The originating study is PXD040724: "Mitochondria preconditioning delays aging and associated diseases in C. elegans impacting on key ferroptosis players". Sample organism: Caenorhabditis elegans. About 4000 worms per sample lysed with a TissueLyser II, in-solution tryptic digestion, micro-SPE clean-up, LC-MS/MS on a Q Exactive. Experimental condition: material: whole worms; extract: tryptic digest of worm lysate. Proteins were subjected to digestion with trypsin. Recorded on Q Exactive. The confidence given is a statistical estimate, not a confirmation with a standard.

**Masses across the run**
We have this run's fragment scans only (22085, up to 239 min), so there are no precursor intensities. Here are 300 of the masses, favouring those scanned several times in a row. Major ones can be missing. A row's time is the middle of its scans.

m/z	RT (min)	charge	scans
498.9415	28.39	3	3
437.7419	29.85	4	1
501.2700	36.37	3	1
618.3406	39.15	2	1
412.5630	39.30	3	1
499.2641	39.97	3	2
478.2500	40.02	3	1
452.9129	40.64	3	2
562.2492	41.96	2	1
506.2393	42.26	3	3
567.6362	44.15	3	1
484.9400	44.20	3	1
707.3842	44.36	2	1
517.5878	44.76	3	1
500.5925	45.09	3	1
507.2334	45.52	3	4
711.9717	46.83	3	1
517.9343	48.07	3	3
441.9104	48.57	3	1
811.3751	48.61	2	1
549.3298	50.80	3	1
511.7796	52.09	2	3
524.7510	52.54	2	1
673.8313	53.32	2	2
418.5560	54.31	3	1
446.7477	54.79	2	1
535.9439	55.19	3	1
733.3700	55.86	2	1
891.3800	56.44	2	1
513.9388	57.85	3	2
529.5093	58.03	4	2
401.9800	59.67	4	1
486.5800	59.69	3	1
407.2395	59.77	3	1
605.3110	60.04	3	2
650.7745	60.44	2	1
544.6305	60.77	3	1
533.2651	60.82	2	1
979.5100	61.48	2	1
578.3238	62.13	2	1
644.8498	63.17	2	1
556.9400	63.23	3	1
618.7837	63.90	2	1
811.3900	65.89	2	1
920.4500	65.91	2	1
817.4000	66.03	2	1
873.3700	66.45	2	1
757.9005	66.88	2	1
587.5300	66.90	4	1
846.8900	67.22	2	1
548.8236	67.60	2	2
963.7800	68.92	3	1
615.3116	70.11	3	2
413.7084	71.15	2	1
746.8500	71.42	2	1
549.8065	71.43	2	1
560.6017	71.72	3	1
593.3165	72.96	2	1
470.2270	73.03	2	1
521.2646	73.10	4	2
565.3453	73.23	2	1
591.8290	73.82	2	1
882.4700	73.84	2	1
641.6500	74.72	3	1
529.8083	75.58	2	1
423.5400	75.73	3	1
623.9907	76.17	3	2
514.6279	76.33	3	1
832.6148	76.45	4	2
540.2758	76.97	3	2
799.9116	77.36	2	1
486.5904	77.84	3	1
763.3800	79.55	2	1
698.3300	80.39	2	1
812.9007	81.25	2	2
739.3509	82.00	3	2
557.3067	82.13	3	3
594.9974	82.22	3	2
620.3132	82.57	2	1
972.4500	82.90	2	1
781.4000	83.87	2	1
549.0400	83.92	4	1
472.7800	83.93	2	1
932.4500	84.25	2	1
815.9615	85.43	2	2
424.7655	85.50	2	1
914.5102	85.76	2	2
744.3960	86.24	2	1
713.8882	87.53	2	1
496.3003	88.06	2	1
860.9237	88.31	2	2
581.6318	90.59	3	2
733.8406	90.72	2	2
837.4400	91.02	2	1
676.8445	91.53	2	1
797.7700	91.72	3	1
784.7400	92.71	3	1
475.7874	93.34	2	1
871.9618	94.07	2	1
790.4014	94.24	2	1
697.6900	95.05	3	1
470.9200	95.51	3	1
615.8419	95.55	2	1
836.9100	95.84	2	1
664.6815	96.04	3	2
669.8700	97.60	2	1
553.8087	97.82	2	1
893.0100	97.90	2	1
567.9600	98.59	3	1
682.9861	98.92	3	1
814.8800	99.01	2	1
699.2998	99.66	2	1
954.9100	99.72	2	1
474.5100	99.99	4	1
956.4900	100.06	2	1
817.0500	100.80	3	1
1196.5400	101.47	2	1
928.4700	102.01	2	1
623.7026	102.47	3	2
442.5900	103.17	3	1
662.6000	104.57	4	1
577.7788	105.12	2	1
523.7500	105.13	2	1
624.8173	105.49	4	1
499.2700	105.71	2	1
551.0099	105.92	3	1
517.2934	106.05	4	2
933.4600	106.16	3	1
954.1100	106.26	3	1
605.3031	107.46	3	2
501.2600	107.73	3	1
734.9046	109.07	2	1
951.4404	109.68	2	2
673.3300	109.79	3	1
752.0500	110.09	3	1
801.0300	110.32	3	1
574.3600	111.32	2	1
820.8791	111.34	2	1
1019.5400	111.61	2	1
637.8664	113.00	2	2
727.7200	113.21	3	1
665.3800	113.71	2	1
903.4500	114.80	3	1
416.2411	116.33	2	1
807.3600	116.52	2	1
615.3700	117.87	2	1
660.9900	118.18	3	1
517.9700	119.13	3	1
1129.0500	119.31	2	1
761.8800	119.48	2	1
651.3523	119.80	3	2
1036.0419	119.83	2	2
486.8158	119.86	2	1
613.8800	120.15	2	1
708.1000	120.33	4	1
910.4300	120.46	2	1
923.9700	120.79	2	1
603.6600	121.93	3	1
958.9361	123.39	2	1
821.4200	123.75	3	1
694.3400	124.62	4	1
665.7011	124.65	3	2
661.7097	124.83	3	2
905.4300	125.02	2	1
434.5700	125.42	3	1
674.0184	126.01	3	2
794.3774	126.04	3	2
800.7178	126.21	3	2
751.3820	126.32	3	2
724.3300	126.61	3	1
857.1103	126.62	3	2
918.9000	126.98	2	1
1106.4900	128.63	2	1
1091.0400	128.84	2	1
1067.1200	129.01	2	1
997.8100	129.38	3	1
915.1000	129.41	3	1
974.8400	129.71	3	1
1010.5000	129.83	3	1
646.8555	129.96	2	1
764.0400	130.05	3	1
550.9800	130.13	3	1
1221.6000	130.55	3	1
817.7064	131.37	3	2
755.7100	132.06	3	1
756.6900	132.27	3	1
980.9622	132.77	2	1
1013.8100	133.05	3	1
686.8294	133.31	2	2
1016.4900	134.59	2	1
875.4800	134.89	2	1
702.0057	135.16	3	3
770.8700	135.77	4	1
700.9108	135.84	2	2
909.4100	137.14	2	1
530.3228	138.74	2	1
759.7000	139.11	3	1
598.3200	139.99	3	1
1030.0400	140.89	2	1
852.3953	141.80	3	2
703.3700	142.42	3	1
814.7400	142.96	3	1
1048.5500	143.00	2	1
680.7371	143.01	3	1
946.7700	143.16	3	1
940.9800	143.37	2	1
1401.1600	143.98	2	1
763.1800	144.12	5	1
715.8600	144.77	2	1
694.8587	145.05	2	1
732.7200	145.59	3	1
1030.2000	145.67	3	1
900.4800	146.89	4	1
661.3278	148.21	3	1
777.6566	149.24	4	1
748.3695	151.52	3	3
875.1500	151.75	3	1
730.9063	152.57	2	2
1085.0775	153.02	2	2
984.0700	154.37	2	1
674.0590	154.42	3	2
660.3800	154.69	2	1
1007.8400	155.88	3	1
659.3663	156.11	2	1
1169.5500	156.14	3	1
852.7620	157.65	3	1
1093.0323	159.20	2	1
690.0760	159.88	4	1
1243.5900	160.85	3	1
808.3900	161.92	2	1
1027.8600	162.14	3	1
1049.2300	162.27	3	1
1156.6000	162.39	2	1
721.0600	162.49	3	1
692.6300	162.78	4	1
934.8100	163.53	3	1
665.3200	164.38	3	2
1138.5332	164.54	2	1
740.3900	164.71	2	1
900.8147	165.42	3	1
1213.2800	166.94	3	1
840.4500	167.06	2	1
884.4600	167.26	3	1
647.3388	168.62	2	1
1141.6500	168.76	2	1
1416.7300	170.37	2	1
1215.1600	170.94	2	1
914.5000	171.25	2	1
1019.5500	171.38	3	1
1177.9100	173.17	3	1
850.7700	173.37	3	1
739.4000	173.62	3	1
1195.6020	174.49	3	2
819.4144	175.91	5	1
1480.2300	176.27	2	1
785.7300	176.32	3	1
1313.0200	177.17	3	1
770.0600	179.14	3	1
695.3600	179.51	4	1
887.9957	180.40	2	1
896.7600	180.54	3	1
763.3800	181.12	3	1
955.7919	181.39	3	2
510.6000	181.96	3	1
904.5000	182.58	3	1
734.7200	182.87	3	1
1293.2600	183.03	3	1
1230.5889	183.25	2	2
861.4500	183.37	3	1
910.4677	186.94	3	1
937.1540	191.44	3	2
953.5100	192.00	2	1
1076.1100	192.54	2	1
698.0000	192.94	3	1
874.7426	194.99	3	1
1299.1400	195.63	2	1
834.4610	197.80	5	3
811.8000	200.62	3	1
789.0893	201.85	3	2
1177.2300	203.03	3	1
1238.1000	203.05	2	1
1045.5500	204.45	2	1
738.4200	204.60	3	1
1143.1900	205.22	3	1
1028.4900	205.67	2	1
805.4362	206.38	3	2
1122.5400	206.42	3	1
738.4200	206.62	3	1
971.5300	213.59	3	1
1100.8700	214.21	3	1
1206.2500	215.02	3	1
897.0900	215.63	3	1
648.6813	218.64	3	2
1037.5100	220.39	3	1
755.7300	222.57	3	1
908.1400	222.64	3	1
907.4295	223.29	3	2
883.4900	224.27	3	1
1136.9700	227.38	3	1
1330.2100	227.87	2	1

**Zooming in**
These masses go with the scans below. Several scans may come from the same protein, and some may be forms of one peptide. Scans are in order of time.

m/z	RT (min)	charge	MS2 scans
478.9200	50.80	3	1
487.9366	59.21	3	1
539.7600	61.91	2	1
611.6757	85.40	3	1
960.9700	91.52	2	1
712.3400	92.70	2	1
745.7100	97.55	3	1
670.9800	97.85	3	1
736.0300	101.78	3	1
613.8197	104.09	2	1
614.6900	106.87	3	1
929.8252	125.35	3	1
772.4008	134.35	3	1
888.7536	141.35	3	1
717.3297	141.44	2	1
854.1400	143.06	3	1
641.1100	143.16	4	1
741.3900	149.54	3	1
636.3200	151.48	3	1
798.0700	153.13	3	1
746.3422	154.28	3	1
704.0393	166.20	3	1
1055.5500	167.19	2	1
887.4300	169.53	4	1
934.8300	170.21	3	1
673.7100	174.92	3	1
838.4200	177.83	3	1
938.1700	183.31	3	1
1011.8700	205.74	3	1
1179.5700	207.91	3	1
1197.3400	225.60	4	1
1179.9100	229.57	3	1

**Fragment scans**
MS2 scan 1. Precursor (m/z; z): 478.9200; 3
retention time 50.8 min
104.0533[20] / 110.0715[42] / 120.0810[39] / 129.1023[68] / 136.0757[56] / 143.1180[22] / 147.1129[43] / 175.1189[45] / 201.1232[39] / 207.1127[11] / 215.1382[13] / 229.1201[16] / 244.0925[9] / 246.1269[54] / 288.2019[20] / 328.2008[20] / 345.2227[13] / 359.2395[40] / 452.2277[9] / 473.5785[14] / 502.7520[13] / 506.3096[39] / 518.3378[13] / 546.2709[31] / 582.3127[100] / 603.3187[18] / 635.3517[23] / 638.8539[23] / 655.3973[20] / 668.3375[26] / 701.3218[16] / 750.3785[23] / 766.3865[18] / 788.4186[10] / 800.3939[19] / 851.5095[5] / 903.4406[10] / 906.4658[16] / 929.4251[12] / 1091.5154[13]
Best hit: VTRQEADEFALR, 0.90
Matched peaks: y1 = 175.12; y2 = 288.20; y3 = 359.24; y4 = 506.31; y5 = 635.35; y6 = 750.38; y11++ = 668.34; b2 = 201.12; b7 = 800.39; b8 = 929.43; immonium F = 120.08

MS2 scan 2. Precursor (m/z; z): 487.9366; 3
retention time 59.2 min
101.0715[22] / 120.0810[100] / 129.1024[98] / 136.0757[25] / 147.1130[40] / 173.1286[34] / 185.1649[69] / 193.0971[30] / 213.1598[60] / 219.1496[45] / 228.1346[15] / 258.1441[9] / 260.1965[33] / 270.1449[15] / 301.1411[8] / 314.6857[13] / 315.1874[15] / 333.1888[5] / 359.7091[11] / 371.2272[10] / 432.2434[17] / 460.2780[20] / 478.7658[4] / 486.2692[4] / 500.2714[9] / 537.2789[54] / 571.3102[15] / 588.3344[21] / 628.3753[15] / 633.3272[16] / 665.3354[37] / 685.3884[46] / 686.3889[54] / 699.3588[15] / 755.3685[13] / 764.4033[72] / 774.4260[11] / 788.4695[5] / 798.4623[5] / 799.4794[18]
Best hit: FVKEELQQAELK, 0.95
Matched peaks: y1 = 147.11; y2 = 260.20; y4 = 460.28; y5 = 588.33; b5 = 633.33; b9++ = 537.28; y1-H2O = 129.10; y3-H2O = 371.23; y5-NH3 = 571.31; y6-NH3 = 699.36; b4-H2O = 486.27; a2 = 219.15; int. KEEL = 500.27; immonium Q = 101.07; immonium F = 120.08

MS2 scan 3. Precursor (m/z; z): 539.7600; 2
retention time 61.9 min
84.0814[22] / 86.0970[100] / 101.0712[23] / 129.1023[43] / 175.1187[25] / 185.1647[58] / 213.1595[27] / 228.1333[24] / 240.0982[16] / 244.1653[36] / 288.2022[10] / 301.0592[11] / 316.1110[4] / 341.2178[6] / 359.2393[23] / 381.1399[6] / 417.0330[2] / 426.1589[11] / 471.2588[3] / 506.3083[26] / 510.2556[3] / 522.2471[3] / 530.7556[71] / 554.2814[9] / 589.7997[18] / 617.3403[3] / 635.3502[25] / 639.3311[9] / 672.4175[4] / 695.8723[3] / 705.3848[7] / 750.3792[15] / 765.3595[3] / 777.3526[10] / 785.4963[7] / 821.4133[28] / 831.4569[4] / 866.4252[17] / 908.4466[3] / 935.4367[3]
Compared with scan 1, the neutral mass is about 356.23 Da lighter. Recurring here: that scan's y1, y2, y3, y4, y5 and y6.
Best hit: QEADEFALR, 0.99
Matched peaks: y1 = 175.12; y2 = 288.20; y3 = 359.24; y4 = 506.31; y5 = 635.35; y6 = 750.38; y7 = 821.41; y5-H2O = 617.34; b2-H2O = 240.10; b4-H2O = 426.16; a1 = 101.07; precursor-H2O++ = 530.76; int. EAD = 316.11; immonium L/I = 86.10

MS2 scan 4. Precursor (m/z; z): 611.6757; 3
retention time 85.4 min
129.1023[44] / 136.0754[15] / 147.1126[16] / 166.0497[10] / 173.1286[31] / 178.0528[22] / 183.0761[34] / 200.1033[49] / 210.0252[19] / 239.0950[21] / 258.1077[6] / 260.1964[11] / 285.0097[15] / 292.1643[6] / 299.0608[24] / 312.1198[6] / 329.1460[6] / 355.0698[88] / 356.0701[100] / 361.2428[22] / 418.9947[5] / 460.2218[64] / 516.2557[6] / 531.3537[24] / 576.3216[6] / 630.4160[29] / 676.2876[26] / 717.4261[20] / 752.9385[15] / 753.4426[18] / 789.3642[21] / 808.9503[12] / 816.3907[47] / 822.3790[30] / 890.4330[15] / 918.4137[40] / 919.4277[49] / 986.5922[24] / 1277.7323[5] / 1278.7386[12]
Best hit: AQEAGVYKNEIVGITIK, 0.99
Matched peaks: y1 = 147.11; y2 = 260.20; y3 = 361.24; y5 = 531.35; y6 = 630.42; y9 = 986.59; y11 = 1277.73; y13++ = 717.43; y14++ = 752.94; b2 = 200.10; b3 = 329.15; y1-H2O = 129.10; y15-NH3++ = 808.95; b2-NH3 = 183.08; b3-NH3 = 312.12; int. EAG = 258.11; immonium Y = 136.08; y14++ M+1 = 753.44

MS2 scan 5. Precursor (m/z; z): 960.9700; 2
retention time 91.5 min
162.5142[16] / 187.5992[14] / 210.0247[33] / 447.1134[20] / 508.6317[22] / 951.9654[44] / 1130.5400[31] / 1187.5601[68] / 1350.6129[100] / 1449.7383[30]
Best hit: QDMPPKGGYRAFNFHR, 0.60
Matched peaks: y12 = 1449.74; b10 = 1130.54; precursor-H2O++ = 951.97

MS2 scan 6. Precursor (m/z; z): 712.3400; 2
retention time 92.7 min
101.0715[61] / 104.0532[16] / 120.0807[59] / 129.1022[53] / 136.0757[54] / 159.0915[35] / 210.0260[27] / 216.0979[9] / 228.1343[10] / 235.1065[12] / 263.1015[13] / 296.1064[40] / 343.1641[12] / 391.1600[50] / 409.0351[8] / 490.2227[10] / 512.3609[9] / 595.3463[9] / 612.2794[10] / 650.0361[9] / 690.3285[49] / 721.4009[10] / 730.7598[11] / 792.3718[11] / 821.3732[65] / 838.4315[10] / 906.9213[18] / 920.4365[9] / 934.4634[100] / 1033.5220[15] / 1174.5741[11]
Best hit: FDQVLMNC[+57.0215]GLAR, 0.90
Matched peaks: y6 = 690.33; y7 = 821.37; y8 = 934.46; y9 = 1033.52; b2 = 263.10; b3 = 391.16; b4 = 490.22; a2 = 235.11; int. QV = 228.13; immonium Q = 101.07; immonium M = 104.05; immonium F = 120.08

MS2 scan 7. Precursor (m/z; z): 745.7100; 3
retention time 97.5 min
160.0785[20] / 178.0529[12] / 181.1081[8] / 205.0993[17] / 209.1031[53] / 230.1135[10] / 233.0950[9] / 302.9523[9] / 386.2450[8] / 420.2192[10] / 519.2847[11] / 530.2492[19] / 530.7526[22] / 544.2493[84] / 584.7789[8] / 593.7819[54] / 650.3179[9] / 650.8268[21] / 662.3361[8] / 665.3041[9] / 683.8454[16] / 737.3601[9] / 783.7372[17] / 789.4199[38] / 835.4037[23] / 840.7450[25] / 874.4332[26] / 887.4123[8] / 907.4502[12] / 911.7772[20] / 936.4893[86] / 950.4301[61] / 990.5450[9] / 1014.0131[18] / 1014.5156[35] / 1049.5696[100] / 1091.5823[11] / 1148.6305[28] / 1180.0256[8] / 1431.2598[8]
Best hit: HANVGADAVDHVIFGNVVASSR, 0.99
Matched peaks: y4 = 420.22; y5 = 519.28; y8 = 789.42; y9 = 936.49; y10 = 1049.57; y11 = 1148.63; y18++ = 907.45; y20++ = 1014.01; b2 = 209.10; b7 = 665.30; b9 = 835.40; b10 = 950.43; b11++ = 544.25; b12++ = 593.78; b13++ = 650.32; b12-H2O++ = 584.78; a2 = 181.11; y20++ M+1 = 1014.52

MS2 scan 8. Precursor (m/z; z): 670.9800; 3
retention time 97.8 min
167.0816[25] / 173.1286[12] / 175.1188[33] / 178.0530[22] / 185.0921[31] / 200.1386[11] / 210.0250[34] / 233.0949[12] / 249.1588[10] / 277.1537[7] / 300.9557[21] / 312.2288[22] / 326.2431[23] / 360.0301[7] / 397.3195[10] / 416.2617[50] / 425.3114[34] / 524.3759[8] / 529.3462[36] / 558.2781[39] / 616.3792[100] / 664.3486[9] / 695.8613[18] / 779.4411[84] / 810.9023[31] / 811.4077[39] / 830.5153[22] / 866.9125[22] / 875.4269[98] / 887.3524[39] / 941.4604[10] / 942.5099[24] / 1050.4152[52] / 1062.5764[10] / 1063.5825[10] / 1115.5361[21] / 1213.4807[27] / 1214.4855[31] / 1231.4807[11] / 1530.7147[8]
Best hit: EMETEREYYYSILQR selected as M+1, 0.99
Matched peaks: y1 = 175.12; y3 = 416.26; y4 = 529.35; y5 = 616.38; y6 = 779.44; y7 = 942.51; y10++ = 695.86; y12++ = 810.90; y13++ = 875.43; b9 = 1231.48; y13-NH3++ = 866.91; b7-H2O = 887.35; b8-H2O = 1050.42; b9-H2O = 1213.48; a2 = 233.09; y12++ M+1 = 811.41; b9-H2O M+1 = 1214.49

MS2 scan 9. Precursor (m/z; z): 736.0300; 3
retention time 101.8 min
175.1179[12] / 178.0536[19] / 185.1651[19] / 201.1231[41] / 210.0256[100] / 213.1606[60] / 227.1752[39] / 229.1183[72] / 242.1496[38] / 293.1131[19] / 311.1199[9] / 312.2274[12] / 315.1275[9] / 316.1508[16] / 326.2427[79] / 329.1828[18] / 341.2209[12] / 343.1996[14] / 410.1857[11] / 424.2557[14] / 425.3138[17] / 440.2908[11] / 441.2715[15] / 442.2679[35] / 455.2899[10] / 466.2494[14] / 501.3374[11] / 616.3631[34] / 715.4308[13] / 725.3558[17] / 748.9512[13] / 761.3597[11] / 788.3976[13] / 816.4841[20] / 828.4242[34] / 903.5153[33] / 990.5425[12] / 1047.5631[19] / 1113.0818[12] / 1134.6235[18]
Best hit: VESLANEAEESGSSTVDVAALK, 0.90
Matched peaks: y5 = 501.34; y6 = 616.36; y7 = 715.43; y8 = 816.48; y9 = 903.52; y10 = 990.54; y11 = 1047.56; b2 = 229.12; b3 = 316.15; a2 = 201.12; int. VAA = 242.15; int. ANE = 315.13

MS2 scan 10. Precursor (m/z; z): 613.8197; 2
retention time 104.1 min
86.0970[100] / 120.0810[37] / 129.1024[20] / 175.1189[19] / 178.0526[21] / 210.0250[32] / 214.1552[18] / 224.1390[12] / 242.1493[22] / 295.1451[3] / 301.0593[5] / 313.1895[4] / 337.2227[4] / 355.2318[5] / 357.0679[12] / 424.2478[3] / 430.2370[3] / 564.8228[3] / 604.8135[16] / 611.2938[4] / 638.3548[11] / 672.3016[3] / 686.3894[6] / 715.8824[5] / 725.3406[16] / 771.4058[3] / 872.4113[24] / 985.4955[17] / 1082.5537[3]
Best hit: QLIFNC[+57.0215]YIR, 0.99
Matched peaks: y1 = 175.12; y4 = 611.29; y5 = 725.34; y6 = 872.41; y7 = 985.50; b2 = 242.15; b3 = 355.23; b2-H2O = 224.14; b3-H2O = 337.22; a2 = 214.16; precursor-H2O++ = 604.81; immonium L/I = 86.10; immonium F = 120.08

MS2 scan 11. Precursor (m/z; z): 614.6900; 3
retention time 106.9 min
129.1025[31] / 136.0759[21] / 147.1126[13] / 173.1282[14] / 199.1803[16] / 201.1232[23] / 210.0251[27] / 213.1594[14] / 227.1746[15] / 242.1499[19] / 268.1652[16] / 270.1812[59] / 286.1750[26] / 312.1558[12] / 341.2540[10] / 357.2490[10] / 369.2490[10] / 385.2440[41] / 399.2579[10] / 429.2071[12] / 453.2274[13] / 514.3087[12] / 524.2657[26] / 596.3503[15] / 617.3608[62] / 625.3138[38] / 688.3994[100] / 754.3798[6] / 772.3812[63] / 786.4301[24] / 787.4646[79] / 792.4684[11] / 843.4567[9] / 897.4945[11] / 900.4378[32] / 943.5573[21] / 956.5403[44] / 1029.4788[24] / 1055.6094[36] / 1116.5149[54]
Best hit: LKGLSATDLGVVASQAALK, 0.90
Matched peaks: y1 = 147.11; y6 = 617.36; y7 = 688.40; y8 = 787.46; y10 = 943.56; b8 = 786.43; b10 = 956.54; b11 = 1055.61; y1-H2O = 129.10; y4-NH3 = 385.24; int. LGV = 270.18; int. LGVV = 369.25

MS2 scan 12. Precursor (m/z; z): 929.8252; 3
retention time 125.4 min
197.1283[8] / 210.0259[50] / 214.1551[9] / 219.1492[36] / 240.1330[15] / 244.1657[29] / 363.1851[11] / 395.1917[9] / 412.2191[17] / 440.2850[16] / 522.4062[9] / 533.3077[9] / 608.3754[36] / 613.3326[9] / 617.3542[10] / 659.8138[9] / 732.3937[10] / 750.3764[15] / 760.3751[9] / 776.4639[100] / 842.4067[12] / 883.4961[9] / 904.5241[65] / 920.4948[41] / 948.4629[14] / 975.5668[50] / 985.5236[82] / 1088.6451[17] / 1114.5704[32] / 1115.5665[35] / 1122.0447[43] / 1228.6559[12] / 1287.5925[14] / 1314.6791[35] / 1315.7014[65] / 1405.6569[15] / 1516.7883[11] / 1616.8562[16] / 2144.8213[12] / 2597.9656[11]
Best hit: QKPAAMSQPSPFGPFGALAGAPAPAPVPK, 0.90
Matched peaks: y2 = 244.17; y4 = 440.29; y6 = 608.38; y8 = 776.46; y10 = 904.52; y11 = 975.57; y12 = 1088.65; b8 = 842.41; b2-NH3 = 240.13; int. PAPAPV = 533.31

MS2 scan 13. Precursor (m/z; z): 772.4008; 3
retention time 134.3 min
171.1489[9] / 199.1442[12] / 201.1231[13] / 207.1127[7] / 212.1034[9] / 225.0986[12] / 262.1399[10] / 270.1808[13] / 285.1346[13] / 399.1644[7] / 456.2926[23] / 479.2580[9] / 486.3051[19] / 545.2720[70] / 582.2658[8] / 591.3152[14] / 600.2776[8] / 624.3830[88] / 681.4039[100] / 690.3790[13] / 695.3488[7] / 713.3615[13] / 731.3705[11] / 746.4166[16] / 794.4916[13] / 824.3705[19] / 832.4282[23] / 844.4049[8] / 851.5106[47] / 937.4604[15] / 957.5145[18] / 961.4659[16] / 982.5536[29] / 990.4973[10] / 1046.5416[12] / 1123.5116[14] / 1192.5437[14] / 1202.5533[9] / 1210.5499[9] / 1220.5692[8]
Best hit: VVAYSAVGC[+57.0215]DPTIMGIGPAPAIR, 0.99
Matched peaks: y4 = 456.29; y6 = 624.38; y7 = 681.40; y8 = 794.49; y9 = 851.51; y10 = 982.55; b2 = 199.14; b3 = 270.18; b6 = 591.32; b7 = 690.38; b12 = 1220.57; b12-H2O = 1202.55; a2 = 171.15

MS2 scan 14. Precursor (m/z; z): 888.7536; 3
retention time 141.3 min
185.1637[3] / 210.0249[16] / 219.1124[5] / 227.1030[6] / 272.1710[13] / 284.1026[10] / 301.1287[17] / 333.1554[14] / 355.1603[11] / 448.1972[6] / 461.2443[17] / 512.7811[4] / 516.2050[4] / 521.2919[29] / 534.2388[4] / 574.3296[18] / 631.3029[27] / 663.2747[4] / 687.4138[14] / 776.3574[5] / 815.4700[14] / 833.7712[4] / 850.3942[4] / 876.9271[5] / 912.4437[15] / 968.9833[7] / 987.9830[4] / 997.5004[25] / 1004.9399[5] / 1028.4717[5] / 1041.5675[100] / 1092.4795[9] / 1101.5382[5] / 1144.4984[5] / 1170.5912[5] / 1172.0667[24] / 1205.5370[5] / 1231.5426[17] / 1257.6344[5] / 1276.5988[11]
Best hit: FANFAEIENEAGNSEPEQLLNTAR, 0.90
Matched peaks: y4 = 461.24; y5 = 574.33; y6 = 687.41; y7 = 815.47; y9 = 1041.57; y9++ = 521.29; y11 = 1257.63; b2 = 219.11; b3 = 333.16; b5-NH3 = 534.24; b6-NH3 = 663.27; b7-NH3 = 776.36; int. EP = 227.10; int. PEQ = 355.16

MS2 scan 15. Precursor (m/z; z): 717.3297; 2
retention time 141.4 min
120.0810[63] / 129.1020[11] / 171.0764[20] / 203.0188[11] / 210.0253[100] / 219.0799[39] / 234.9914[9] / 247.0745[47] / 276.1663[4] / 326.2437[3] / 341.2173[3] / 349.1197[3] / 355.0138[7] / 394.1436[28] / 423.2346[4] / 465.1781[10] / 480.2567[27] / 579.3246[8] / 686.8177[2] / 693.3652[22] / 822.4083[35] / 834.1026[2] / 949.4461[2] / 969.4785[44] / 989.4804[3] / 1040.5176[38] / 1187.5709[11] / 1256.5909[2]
Best hit: DMFAFENVGFTR, 0.99
Matched peaks: y2 = 276.17; y3 = 423.23; y4 = 480.26; y5 = 579.32; y6 = 693.37; y7 = 822.41; y8 = 969.48; y9 = 1040.52; b2 = 247.07; b3 = 394.14; b4 = 465.18; a2 = 219.08; immonium F = 120.08

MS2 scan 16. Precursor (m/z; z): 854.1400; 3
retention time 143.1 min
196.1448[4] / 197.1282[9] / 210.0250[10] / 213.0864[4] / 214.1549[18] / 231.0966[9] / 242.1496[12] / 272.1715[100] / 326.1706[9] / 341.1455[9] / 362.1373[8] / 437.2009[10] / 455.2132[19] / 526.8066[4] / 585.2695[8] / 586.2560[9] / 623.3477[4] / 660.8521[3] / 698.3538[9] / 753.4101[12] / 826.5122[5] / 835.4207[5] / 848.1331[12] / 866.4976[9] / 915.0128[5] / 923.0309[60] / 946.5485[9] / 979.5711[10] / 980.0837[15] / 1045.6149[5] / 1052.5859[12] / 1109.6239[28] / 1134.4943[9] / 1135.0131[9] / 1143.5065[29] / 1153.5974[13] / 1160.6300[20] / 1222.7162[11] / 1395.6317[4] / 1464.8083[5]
Best hit: QITEMLPGILNQLGPESLTHLKK, 0.90
Matched peaks: y7 = 826.51; y9++ = 526.81; y10 = 1109.62; y11 = 1222.72; y13 = 1464.81; y17++ = 923.03; y18++ = 979.57; b2 = 242.15; b3-NH3 = 326.17; b4-NH3 = 455.21; b5-H2O = 585.27; b5-NH3 = 586.26; b6-H2O = 698.35; a2 = 214.15; precursor-H2O+++ = 848.13; int. TE-H2O = 213.09; int. TE = 231.10; int. TEM = 362.14; int. PGILNQ = 623.35

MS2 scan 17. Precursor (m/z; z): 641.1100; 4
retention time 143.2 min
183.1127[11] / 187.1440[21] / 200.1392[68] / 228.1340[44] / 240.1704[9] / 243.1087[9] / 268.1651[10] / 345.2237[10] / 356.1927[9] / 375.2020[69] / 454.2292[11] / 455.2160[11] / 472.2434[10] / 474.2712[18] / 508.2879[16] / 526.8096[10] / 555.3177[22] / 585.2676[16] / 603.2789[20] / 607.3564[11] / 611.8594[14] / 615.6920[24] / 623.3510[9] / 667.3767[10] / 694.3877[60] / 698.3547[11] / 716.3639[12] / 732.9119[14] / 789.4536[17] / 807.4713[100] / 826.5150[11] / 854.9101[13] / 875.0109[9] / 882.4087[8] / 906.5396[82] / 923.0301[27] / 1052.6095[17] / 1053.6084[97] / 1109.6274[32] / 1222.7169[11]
Best hit: QITEMLPGILNQLGPESLTHLKK selected as M+1, 0.90
Matched peaks: y7 = 826.52; y9 = 1052.61; y9++ = 526.81; y10 = 1109.63; y10++ = 555.32; y11 = 1222.72; y11++ = 611.86; y13++ = 732.91; y14++ = 789.45; y17++ = 923.03; y17+++ = 615.69; b4 = 472.24; b5 = 603.28; b6 = 716.36; y12-NH3++ = 667.38; b4-H2O = 454.23; b4-NH3 = 455.22; b5-H2O = 585.27; b6-H2O = 698.35; int. LPG = 268.17; int. LNQ = 356.19; int. PGILNQ = 623.35; y9 M+1 = 1053.61

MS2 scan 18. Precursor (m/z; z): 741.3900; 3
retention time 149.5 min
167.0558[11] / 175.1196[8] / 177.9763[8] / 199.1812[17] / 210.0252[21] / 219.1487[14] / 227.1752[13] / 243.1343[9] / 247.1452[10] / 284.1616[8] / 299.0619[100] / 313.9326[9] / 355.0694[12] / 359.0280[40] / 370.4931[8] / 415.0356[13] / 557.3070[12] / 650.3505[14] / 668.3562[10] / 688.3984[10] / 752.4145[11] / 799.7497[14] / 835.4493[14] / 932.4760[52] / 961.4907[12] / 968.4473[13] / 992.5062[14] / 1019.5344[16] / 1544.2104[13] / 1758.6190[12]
Best hit: VFDTGLVGAVTAASPNANEFLK selected as M+1, 0.60
Matched peaks: y5 = 650.35; y8 = 932.48; y9 = 1019.53; b2 = 247.15; a2 = 219.15

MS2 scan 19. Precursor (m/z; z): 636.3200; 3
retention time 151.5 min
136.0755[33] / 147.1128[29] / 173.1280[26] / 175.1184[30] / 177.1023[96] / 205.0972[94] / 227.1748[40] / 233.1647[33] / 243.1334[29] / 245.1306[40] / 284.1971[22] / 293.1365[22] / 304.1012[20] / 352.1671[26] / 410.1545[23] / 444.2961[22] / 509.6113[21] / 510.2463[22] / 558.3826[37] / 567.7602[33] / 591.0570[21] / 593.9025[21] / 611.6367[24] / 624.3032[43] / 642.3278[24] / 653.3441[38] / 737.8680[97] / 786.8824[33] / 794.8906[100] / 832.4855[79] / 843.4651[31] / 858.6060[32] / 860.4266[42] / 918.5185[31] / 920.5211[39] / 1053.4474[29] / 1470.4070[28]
Best hit: unidentified

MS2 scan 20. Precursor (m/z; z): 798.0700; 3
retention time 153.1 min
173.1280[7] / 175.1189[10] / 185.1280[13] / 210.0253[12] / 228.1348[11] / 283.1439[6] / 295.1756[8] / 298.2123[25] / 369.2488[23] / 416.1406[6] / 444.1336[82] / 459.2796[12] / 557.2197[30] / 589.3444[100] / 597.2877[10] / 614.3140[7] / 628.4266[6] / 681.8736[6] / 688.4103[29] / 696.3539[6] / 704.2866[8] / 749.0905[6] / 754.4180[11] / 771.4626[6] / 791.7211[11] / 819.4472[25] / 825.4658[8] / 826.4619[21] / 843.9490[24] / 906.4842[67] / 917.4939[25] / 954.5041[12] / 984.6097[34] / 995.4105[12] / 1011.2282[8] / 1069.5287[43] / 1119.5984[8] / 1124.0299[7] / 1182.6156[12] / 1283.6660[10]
Best hit: LGESNIVLAGGTENMSMVPFAVR, 0.90
Matched peaks: y1 = 175.12; y5 = 589.34; y5++ = 295.18; y6 = 688.41; y7 = 819.45; y8 = 906.48; b6 = 614.31; b8 = 826.46; b6-NH3 = 597.29; b7-NH3 = 696.35

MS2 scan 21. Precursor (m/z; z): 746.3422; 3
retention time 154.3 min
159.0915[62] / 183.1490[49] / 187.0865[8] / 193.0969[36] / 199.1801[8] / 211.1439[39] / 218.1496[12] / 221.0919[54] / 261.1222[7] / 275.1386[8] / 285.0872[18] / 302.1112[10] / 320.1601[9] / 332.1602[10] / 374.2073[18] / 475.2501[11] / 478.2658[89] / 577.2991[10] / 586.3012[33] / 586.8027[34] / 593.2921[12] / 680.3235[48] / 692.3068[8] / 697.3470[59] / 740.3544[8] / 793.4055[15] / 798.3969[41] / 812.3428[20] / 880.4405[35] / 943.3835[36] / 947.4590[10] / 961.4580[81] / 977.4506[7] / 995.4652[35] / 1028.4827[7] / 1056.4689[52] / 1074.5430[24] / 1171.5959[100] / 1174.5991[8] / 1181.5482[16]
Best hit: KYEFEDMLWDSLSDPYAK, 0.99
Matched peaks: y2 = 218.15; y4 = 478.27; y5 = 593.29; y6 = 680.32; y7 = 793.41; y8 = 880.44; y9 = 995.47; y10 = 1181.55; b6 = 812.34; b7 = 943.38; b8 = 1056.47; y9-H2O = 977.45; b2-NH3 = 275.14; int. PYA = 332.16; immonium W = 159.09

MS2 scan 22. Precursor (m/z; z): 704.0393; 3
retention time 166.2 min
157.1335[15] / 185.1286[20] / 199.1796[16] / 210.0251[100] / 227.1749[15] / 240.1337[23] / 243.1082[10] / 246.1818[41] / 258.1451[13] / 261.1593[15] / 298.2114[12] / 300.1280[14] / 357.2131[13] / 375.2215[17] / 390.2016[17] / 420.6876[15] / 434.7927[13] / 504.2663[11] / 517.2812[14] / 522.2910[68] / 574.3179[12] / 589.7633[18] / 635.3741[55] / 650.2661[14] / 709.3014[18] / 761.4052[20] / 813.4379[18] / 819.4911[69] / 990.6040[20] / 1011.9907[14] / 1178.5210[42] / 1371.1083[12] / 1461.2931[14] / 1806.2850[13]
Best hit: YGIGSAC[+57.0215]IGGGQGIAILFEKV, 0.90
Matched peaks: y2 = 246.18; y3 = 375.22; y4 = 522.29; y5 = 635.37; y7 = 819.49; b7 = 709.30; b13 = 1178.52; y3-H2O = 357.21; int. IA-CO = 157.13; int. IA = 185.13; int. IL-CO = 199.18; int. IL = 227.17; int. EK-H2O = 240.13; int. GGQ = 243.11; int. EK = 258.15; int. LF = 261.16; int. IAI = 298.21; int. GGGQ = 300.13; int. LFE = 390.20

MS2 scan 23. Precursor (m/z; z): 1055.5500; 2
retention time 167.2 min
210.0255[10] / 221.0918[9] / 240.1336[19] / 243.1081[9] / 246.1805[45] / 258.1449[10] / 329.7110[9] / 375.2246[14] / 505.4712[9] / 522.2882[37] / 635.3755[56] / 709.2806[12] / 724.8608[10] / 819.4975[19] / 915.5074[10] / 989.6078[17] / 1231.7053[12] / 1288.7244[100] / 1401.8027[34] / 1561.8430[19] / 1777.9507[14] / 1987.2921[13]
The same neutral mass as scan 22, in a different charge state. Recurring here: scan 22's y2, y3, y4, y5 and y7.
Best hit: YGIGSAC[+57.0215]IGGGQGIAILFEKV, 0.99
Matched peaks: y2 = 246.18; y3 = 375.22; y4 = 522.29; y5 = 635.38; y7 = 819.50; y9 = 989.61; y12 = 1231.71; y13 = 1288.72; y14 = 1401.80; y15 = 1561.84; b2 = 221.09; int. EK-H2O = 240.13; int. GGQ = 243.11; int. EK = 258.14

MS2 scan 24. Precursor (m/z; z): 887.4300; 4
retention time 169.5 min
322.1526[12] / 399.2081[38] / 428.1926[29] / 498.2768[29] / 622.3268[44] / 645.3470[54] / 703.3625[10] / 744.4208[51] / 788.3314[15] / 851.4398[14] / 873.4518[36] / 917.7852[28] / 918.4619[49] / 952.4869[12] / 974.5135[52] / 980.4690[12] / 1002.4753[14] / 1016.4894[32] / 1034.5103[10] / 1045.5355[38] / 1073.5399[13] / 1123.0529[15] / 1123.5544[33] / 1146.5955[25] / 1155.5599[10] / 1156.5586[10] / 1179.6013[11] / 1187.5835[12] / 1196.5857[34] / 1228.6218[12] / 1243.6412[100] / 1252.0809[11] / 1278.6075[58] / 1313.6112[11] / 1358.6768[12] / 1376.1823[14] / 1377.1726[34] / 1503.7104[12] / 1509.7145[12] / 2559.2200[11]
Best hit: TGTWYGEPVYFTLGDKWWDPTATEVFVHSR selected as M+1, 0.90
Matched peaks: y3 = 399.21; y4 = 498.28; y5 = 645.35; y6 = 744.42; y7 = 873.45; y8 = 974.51; y9 = 1045.54; y10 = 1146.60; y11 = 1243.64; y11++ = 622.33; y12 = 1358.68; y19++ = 1123.05; y20++ = 1196.59; y23++ = 1376.18; y23+++ = 917.79; y20-H2O++ = 1187.58; b4-H2O = 428.19; y19++ M+1 = 1123.55

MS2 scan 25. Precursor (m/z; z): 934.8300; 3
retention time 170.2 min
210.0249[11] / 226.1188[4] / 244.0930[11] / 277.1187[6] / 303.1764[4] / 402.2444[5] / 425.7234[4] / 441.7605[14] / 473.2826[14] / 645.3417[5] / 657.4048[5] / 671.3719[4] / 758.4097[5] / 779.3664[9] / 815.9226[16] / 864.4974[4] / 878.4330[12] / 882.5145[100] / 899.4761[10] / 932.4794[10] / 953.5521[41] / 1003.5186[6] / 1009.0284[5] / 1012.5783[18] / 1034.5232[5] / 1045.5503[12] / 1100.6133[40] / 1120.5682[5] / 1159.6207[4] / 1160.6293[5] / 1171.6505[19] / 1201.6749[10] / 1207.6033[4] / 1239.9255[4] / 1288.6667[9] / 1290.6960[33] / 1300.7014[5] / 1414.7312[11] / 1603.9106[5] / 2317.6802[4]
Best hit: SGLKIGDIDIFEVNEAFAPQALAVQR selected as M+1, 0.98
Matched peaks: y2 = 303.18; y3 = 402.24; y4 = 473.28; y6 = 657.40; y8 = 882.51; y8++ = 441.76; y9 = 953.55; y10 = 1100.61; y11 = 1171.65; y12 = 1300.70; y13 = 1414.73; b7 = 671.37; b9 = 899.48; b10 = 1012.58; b11 = 1159.62; b12 = 1288.67; b15++ = 815.92; b19++ = 1009.03; int. PQ = 226.12; int. NE = 244.09; int. FE = 277.12; b11 M+1 = 1160.63

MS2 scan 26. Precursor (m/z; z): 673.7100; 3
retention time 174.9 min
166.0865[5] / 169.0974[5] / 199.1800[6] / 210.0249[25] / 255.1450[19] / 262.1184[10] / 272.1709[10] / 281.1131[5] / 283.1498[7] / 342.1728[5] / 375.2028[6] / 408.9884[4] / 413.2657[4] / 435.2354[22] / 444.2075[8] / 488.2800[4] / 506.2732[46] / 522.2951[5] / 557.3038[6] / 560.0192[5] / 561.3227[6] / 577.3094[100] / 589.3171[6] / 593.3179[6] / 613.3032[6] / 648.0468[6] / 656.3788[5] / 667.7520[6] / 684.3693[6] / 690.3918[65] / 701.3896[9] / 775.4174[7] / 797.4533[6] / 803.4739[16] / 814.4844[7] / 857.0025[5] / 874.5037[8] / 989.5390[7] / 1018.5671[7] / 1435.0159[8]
Best hit: VFNNLILGSADALIAAYPR selected as M+1, 0.90
Matched peaks: y2 = 272.17; y3 = 435.24; y4 = 506.27; y5 = 577.31; y6 = 690.39; y7 = 803.47; y8 = 874.50; y9 = 989.54; b6 = 701.39; b7 = 814.48; y2-NH3 = 255.15; b6-NH3 = 684.37; b7-NH3 = 797.45; int. FN = 262.12

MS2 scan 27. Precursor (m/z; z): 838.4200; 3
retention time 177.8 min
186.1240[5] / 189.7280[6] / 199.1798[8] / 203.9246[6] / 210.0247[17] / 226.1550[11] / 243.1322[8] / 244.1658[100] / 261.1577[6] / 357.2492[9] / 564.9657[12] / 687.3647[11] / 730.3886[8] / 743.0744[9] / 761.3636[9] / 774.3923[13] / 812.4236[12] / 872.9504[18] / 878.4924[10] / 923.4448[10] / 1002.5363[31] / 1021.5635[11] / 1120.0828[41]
Best hit: no confident match

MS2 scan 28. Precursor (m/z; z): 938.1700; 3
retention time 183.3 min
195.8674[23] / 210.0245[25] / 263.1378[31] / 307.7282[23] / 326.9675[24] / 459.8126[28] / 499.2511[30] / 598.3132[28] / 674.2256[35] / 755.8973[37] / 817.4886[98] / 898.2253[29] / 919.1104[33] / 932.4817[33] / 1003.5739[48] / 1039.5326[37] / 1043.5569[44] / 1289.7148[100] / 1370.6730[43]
Best hit: AIDQAVQEAIEQNIASQSVTPFILAR, 0.60
Matched peaks: y7 = 817.49; y9 = 1003.57; y12 = 1289.71; b5 = 499.25; b6 = 598.31; b10 = 1039.53; precursor-NH3+++ = 932.48

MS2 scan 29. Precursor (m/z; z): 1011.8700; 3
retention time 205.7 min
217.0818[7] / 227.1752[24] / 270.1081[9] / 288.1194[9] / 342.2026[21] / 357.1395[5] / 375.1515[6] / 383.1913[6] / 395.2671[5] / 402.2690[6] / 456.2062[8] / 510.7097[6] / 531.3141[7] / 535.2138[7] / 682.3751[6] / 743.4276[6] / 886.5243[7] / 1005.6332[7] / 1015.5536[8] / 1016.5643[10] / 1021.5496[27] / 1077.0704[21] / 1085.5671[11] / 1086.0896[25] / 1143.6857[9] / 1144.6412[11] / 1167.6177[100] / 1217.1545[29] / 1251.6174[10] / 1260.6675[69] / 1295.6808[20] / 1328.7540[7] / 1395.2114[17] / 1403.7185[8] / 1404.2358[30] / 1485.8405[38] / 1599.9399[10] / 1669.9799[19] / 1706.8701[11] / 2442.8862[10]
Best hit: unknown

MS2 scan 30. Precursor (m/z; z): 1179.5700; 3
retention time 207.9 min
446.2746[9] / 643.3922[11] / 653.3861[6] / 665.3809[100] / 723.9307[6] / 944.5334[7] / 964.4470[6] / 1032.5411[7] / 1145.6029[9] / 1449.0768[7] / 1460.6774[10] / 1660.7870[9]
Best hit: C[+57.0215]SPYLTEILVGC[+57.0215]EQLIAEGEEDSPTWISAIR, 0.60
Matched peaks: y4 = 446.27; y10 = 1145.60; y15 = 1660.79; b8 = 964.45

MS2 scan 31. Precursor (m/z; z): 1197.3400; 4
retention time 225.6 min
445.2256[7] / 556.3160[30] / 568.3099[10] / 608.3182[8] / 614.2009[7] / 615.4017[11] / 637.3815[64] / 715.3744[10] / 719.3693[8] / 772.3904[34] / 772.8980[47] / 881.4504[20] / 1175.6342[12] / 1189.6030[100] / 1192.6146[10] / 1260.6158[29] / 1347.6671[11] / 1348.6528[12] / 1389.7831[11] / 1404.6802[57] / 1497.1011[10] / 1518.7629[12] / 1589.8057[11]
Best hit: no peptide assigned

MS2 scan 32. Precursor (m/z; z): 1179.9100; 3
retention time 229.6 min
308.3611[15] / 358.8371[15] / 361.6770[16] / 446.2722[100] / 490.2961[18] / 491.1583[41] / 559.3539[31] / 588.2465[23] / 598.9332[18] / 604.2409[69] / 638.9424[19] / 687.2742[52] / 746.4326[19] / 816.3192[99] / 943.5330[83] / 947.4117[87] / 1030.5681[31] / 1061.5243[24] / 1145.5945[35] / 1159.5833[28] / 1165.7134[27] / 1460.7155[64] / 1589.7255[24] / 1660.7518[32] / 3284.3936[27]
Best hit: C[+57.0215]SPYLTEILVGC[+57.0215]EQLIAEGEEDSPTWISAIR selected as M+1, 0.85
Matched peaks: y4 = 446.27; y5 = 559.35; y8 = 943.53; y9 = 1030.57; y10 = 1145.59; y13 = 1460.72; y14 = 1589.73

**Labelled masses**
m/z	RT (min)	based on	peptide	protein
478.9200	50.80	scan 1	VTRQEADEFALR	acaa-2
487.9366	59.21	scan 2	FVKEELQQAELK	pqn-27
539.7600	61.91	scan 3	QEADEFALR	acaa-2
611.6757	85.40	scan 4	AQEAGVYKNEIVGITIK	acaa-2
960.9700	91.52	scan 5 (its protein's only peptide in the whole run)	QDMPPKGGYRAFNFHR (uncertain)	ndua-13, if the peptide is right (rests on one peptide)
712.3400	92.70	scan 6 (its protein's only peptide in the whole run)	FDQVLMNC[+57.0215]GLAR	akap-1 (rests on one peptide)
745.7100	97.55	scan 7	HANVGADAVDHVIFGNVVASSR	acaa-2
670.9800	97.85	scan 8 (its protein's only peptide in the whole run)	EMETEREYYYSILQR selected as M+1	ebp-2 (rests on one peptide)
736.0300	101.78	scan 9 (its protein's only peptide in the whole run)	VESLANEAEESGSSTVDVAALK	ebp-2 (rests on one peptide)
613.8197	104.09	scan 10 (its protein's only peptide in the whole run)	QLIFNC[+57.0215]YIR	Letm1 RBD domain-containing protein (Q8I4K3) (rests on one peptide)
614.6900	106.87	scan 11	LKGLSATDLGVVASQAALK	acaa-2
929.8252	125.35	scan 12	QKPAAMSQPSPFGPFGALAGAPAPAPVPK	cee-1
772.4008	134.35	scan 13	VVAYSAVGC[+57.0215]DPTIMGIGPAPAIR	acaa-2
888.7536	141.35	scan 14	FANFAEIENEAGNSEPEQLLNTAR	cee-1
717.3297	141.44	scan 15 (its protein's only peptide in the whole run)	DMFAFENVGFTR	Y62E10A.11 (rests on one peptide)
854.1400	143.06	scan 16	QITEMLPGILNQLGPESLTHLKK	icd-1
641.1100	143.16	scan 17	QITEMLPGILNQLGPESLTHLKK selected as M+1	icd-1
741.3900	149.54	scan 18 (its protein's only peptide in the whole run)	VFDTGLVGAVTAASPNANEFLK selected as M+1 (uncertain)	Carbohydrate kinase PfkB domain-containing protein (Q22721), if the peptide is right (rests on one peptide)
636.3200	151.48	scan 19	unlabelled	-
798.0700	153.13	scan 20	LGESNIVLAGGTENMSMVPFAVR	acaa-2
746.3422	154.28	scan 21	KYEFEDMLWDSLSDPYAK	acaa-2
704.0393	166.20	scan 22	YGIGSAC[+57.0215]IGGGQGIAILFEKV	acaa-2
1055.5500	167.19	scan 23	YGIGSAC[+57.0215]IGGGQGIAILFEKV	acaa-2
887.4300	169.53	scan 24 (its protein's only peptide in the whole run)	TGTWYGEPVYFTLGDKWWDPTATEVFVHSR selected as M+1	ndua-13 (rests on one peptide)
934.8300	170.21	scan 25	SGLKIGDIDIFEVNEAFAPQALAVQR selected as M+1	acaa-2
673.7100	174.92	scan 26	VFNNLILGSADALIAAYPR selected as M+1	-
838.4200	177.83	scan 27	unlabelled	-
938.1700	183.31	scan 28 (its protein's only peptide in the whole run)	AIDQAVQEAIEQNIASQSVTPFILAR (uncertain)	Carbohydrate kinase PfkB domain-containing protein (Q22721), if the peptide is right (rests on one peptide)
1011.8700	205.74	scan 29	unlabelled	-
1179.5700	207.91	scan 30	C[+57.0215]SPYLTEILVGC[+57.0215]EQLIAEGEEDSPTWISAIR (uncertain)	pqn-27, if the peptide is right
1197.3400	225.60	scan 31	unlabelled	-
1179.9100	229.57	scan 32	C[+57.0215]SPYLTEILVGC[+57.0215]EQLIAEGEEDSPTWISAIR selected as M+1	pqn-27

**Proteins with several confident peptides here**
- Scans 1, 3, 4, 7, 11, 13, 20, 21, 22, 23 and 25: 10 peptides of 3-ketoacyl-CoA thiolase, mitochondrial (acaa-2, O45552). These scans cover residues 23-63, 107-129, 140-157, 173-184, 192-208, 277-299, 305-330 and 374-394 of its 394 residues.
- Scans 2 and 32: 2 peptides of Prion-like-(Q/N-rich)-domain-bearing protein (pqn-27, O02238). These scans cover residues 199-229 and 491-502 of its 534 residues. Scan 30 may belong here too.
- Scans 8 and 9: 2 peptides of Calponin homology domain-containing protein (ebp-2, Q9XXA2). These scans cover residues 228-264 of its 299 residues.
- Scans 12 and 14: 2 peptides of Conserved Edge Expressed protein (cee-1, Q19824). These scans cover residues 95-118 and 322-350 of its 362 residues.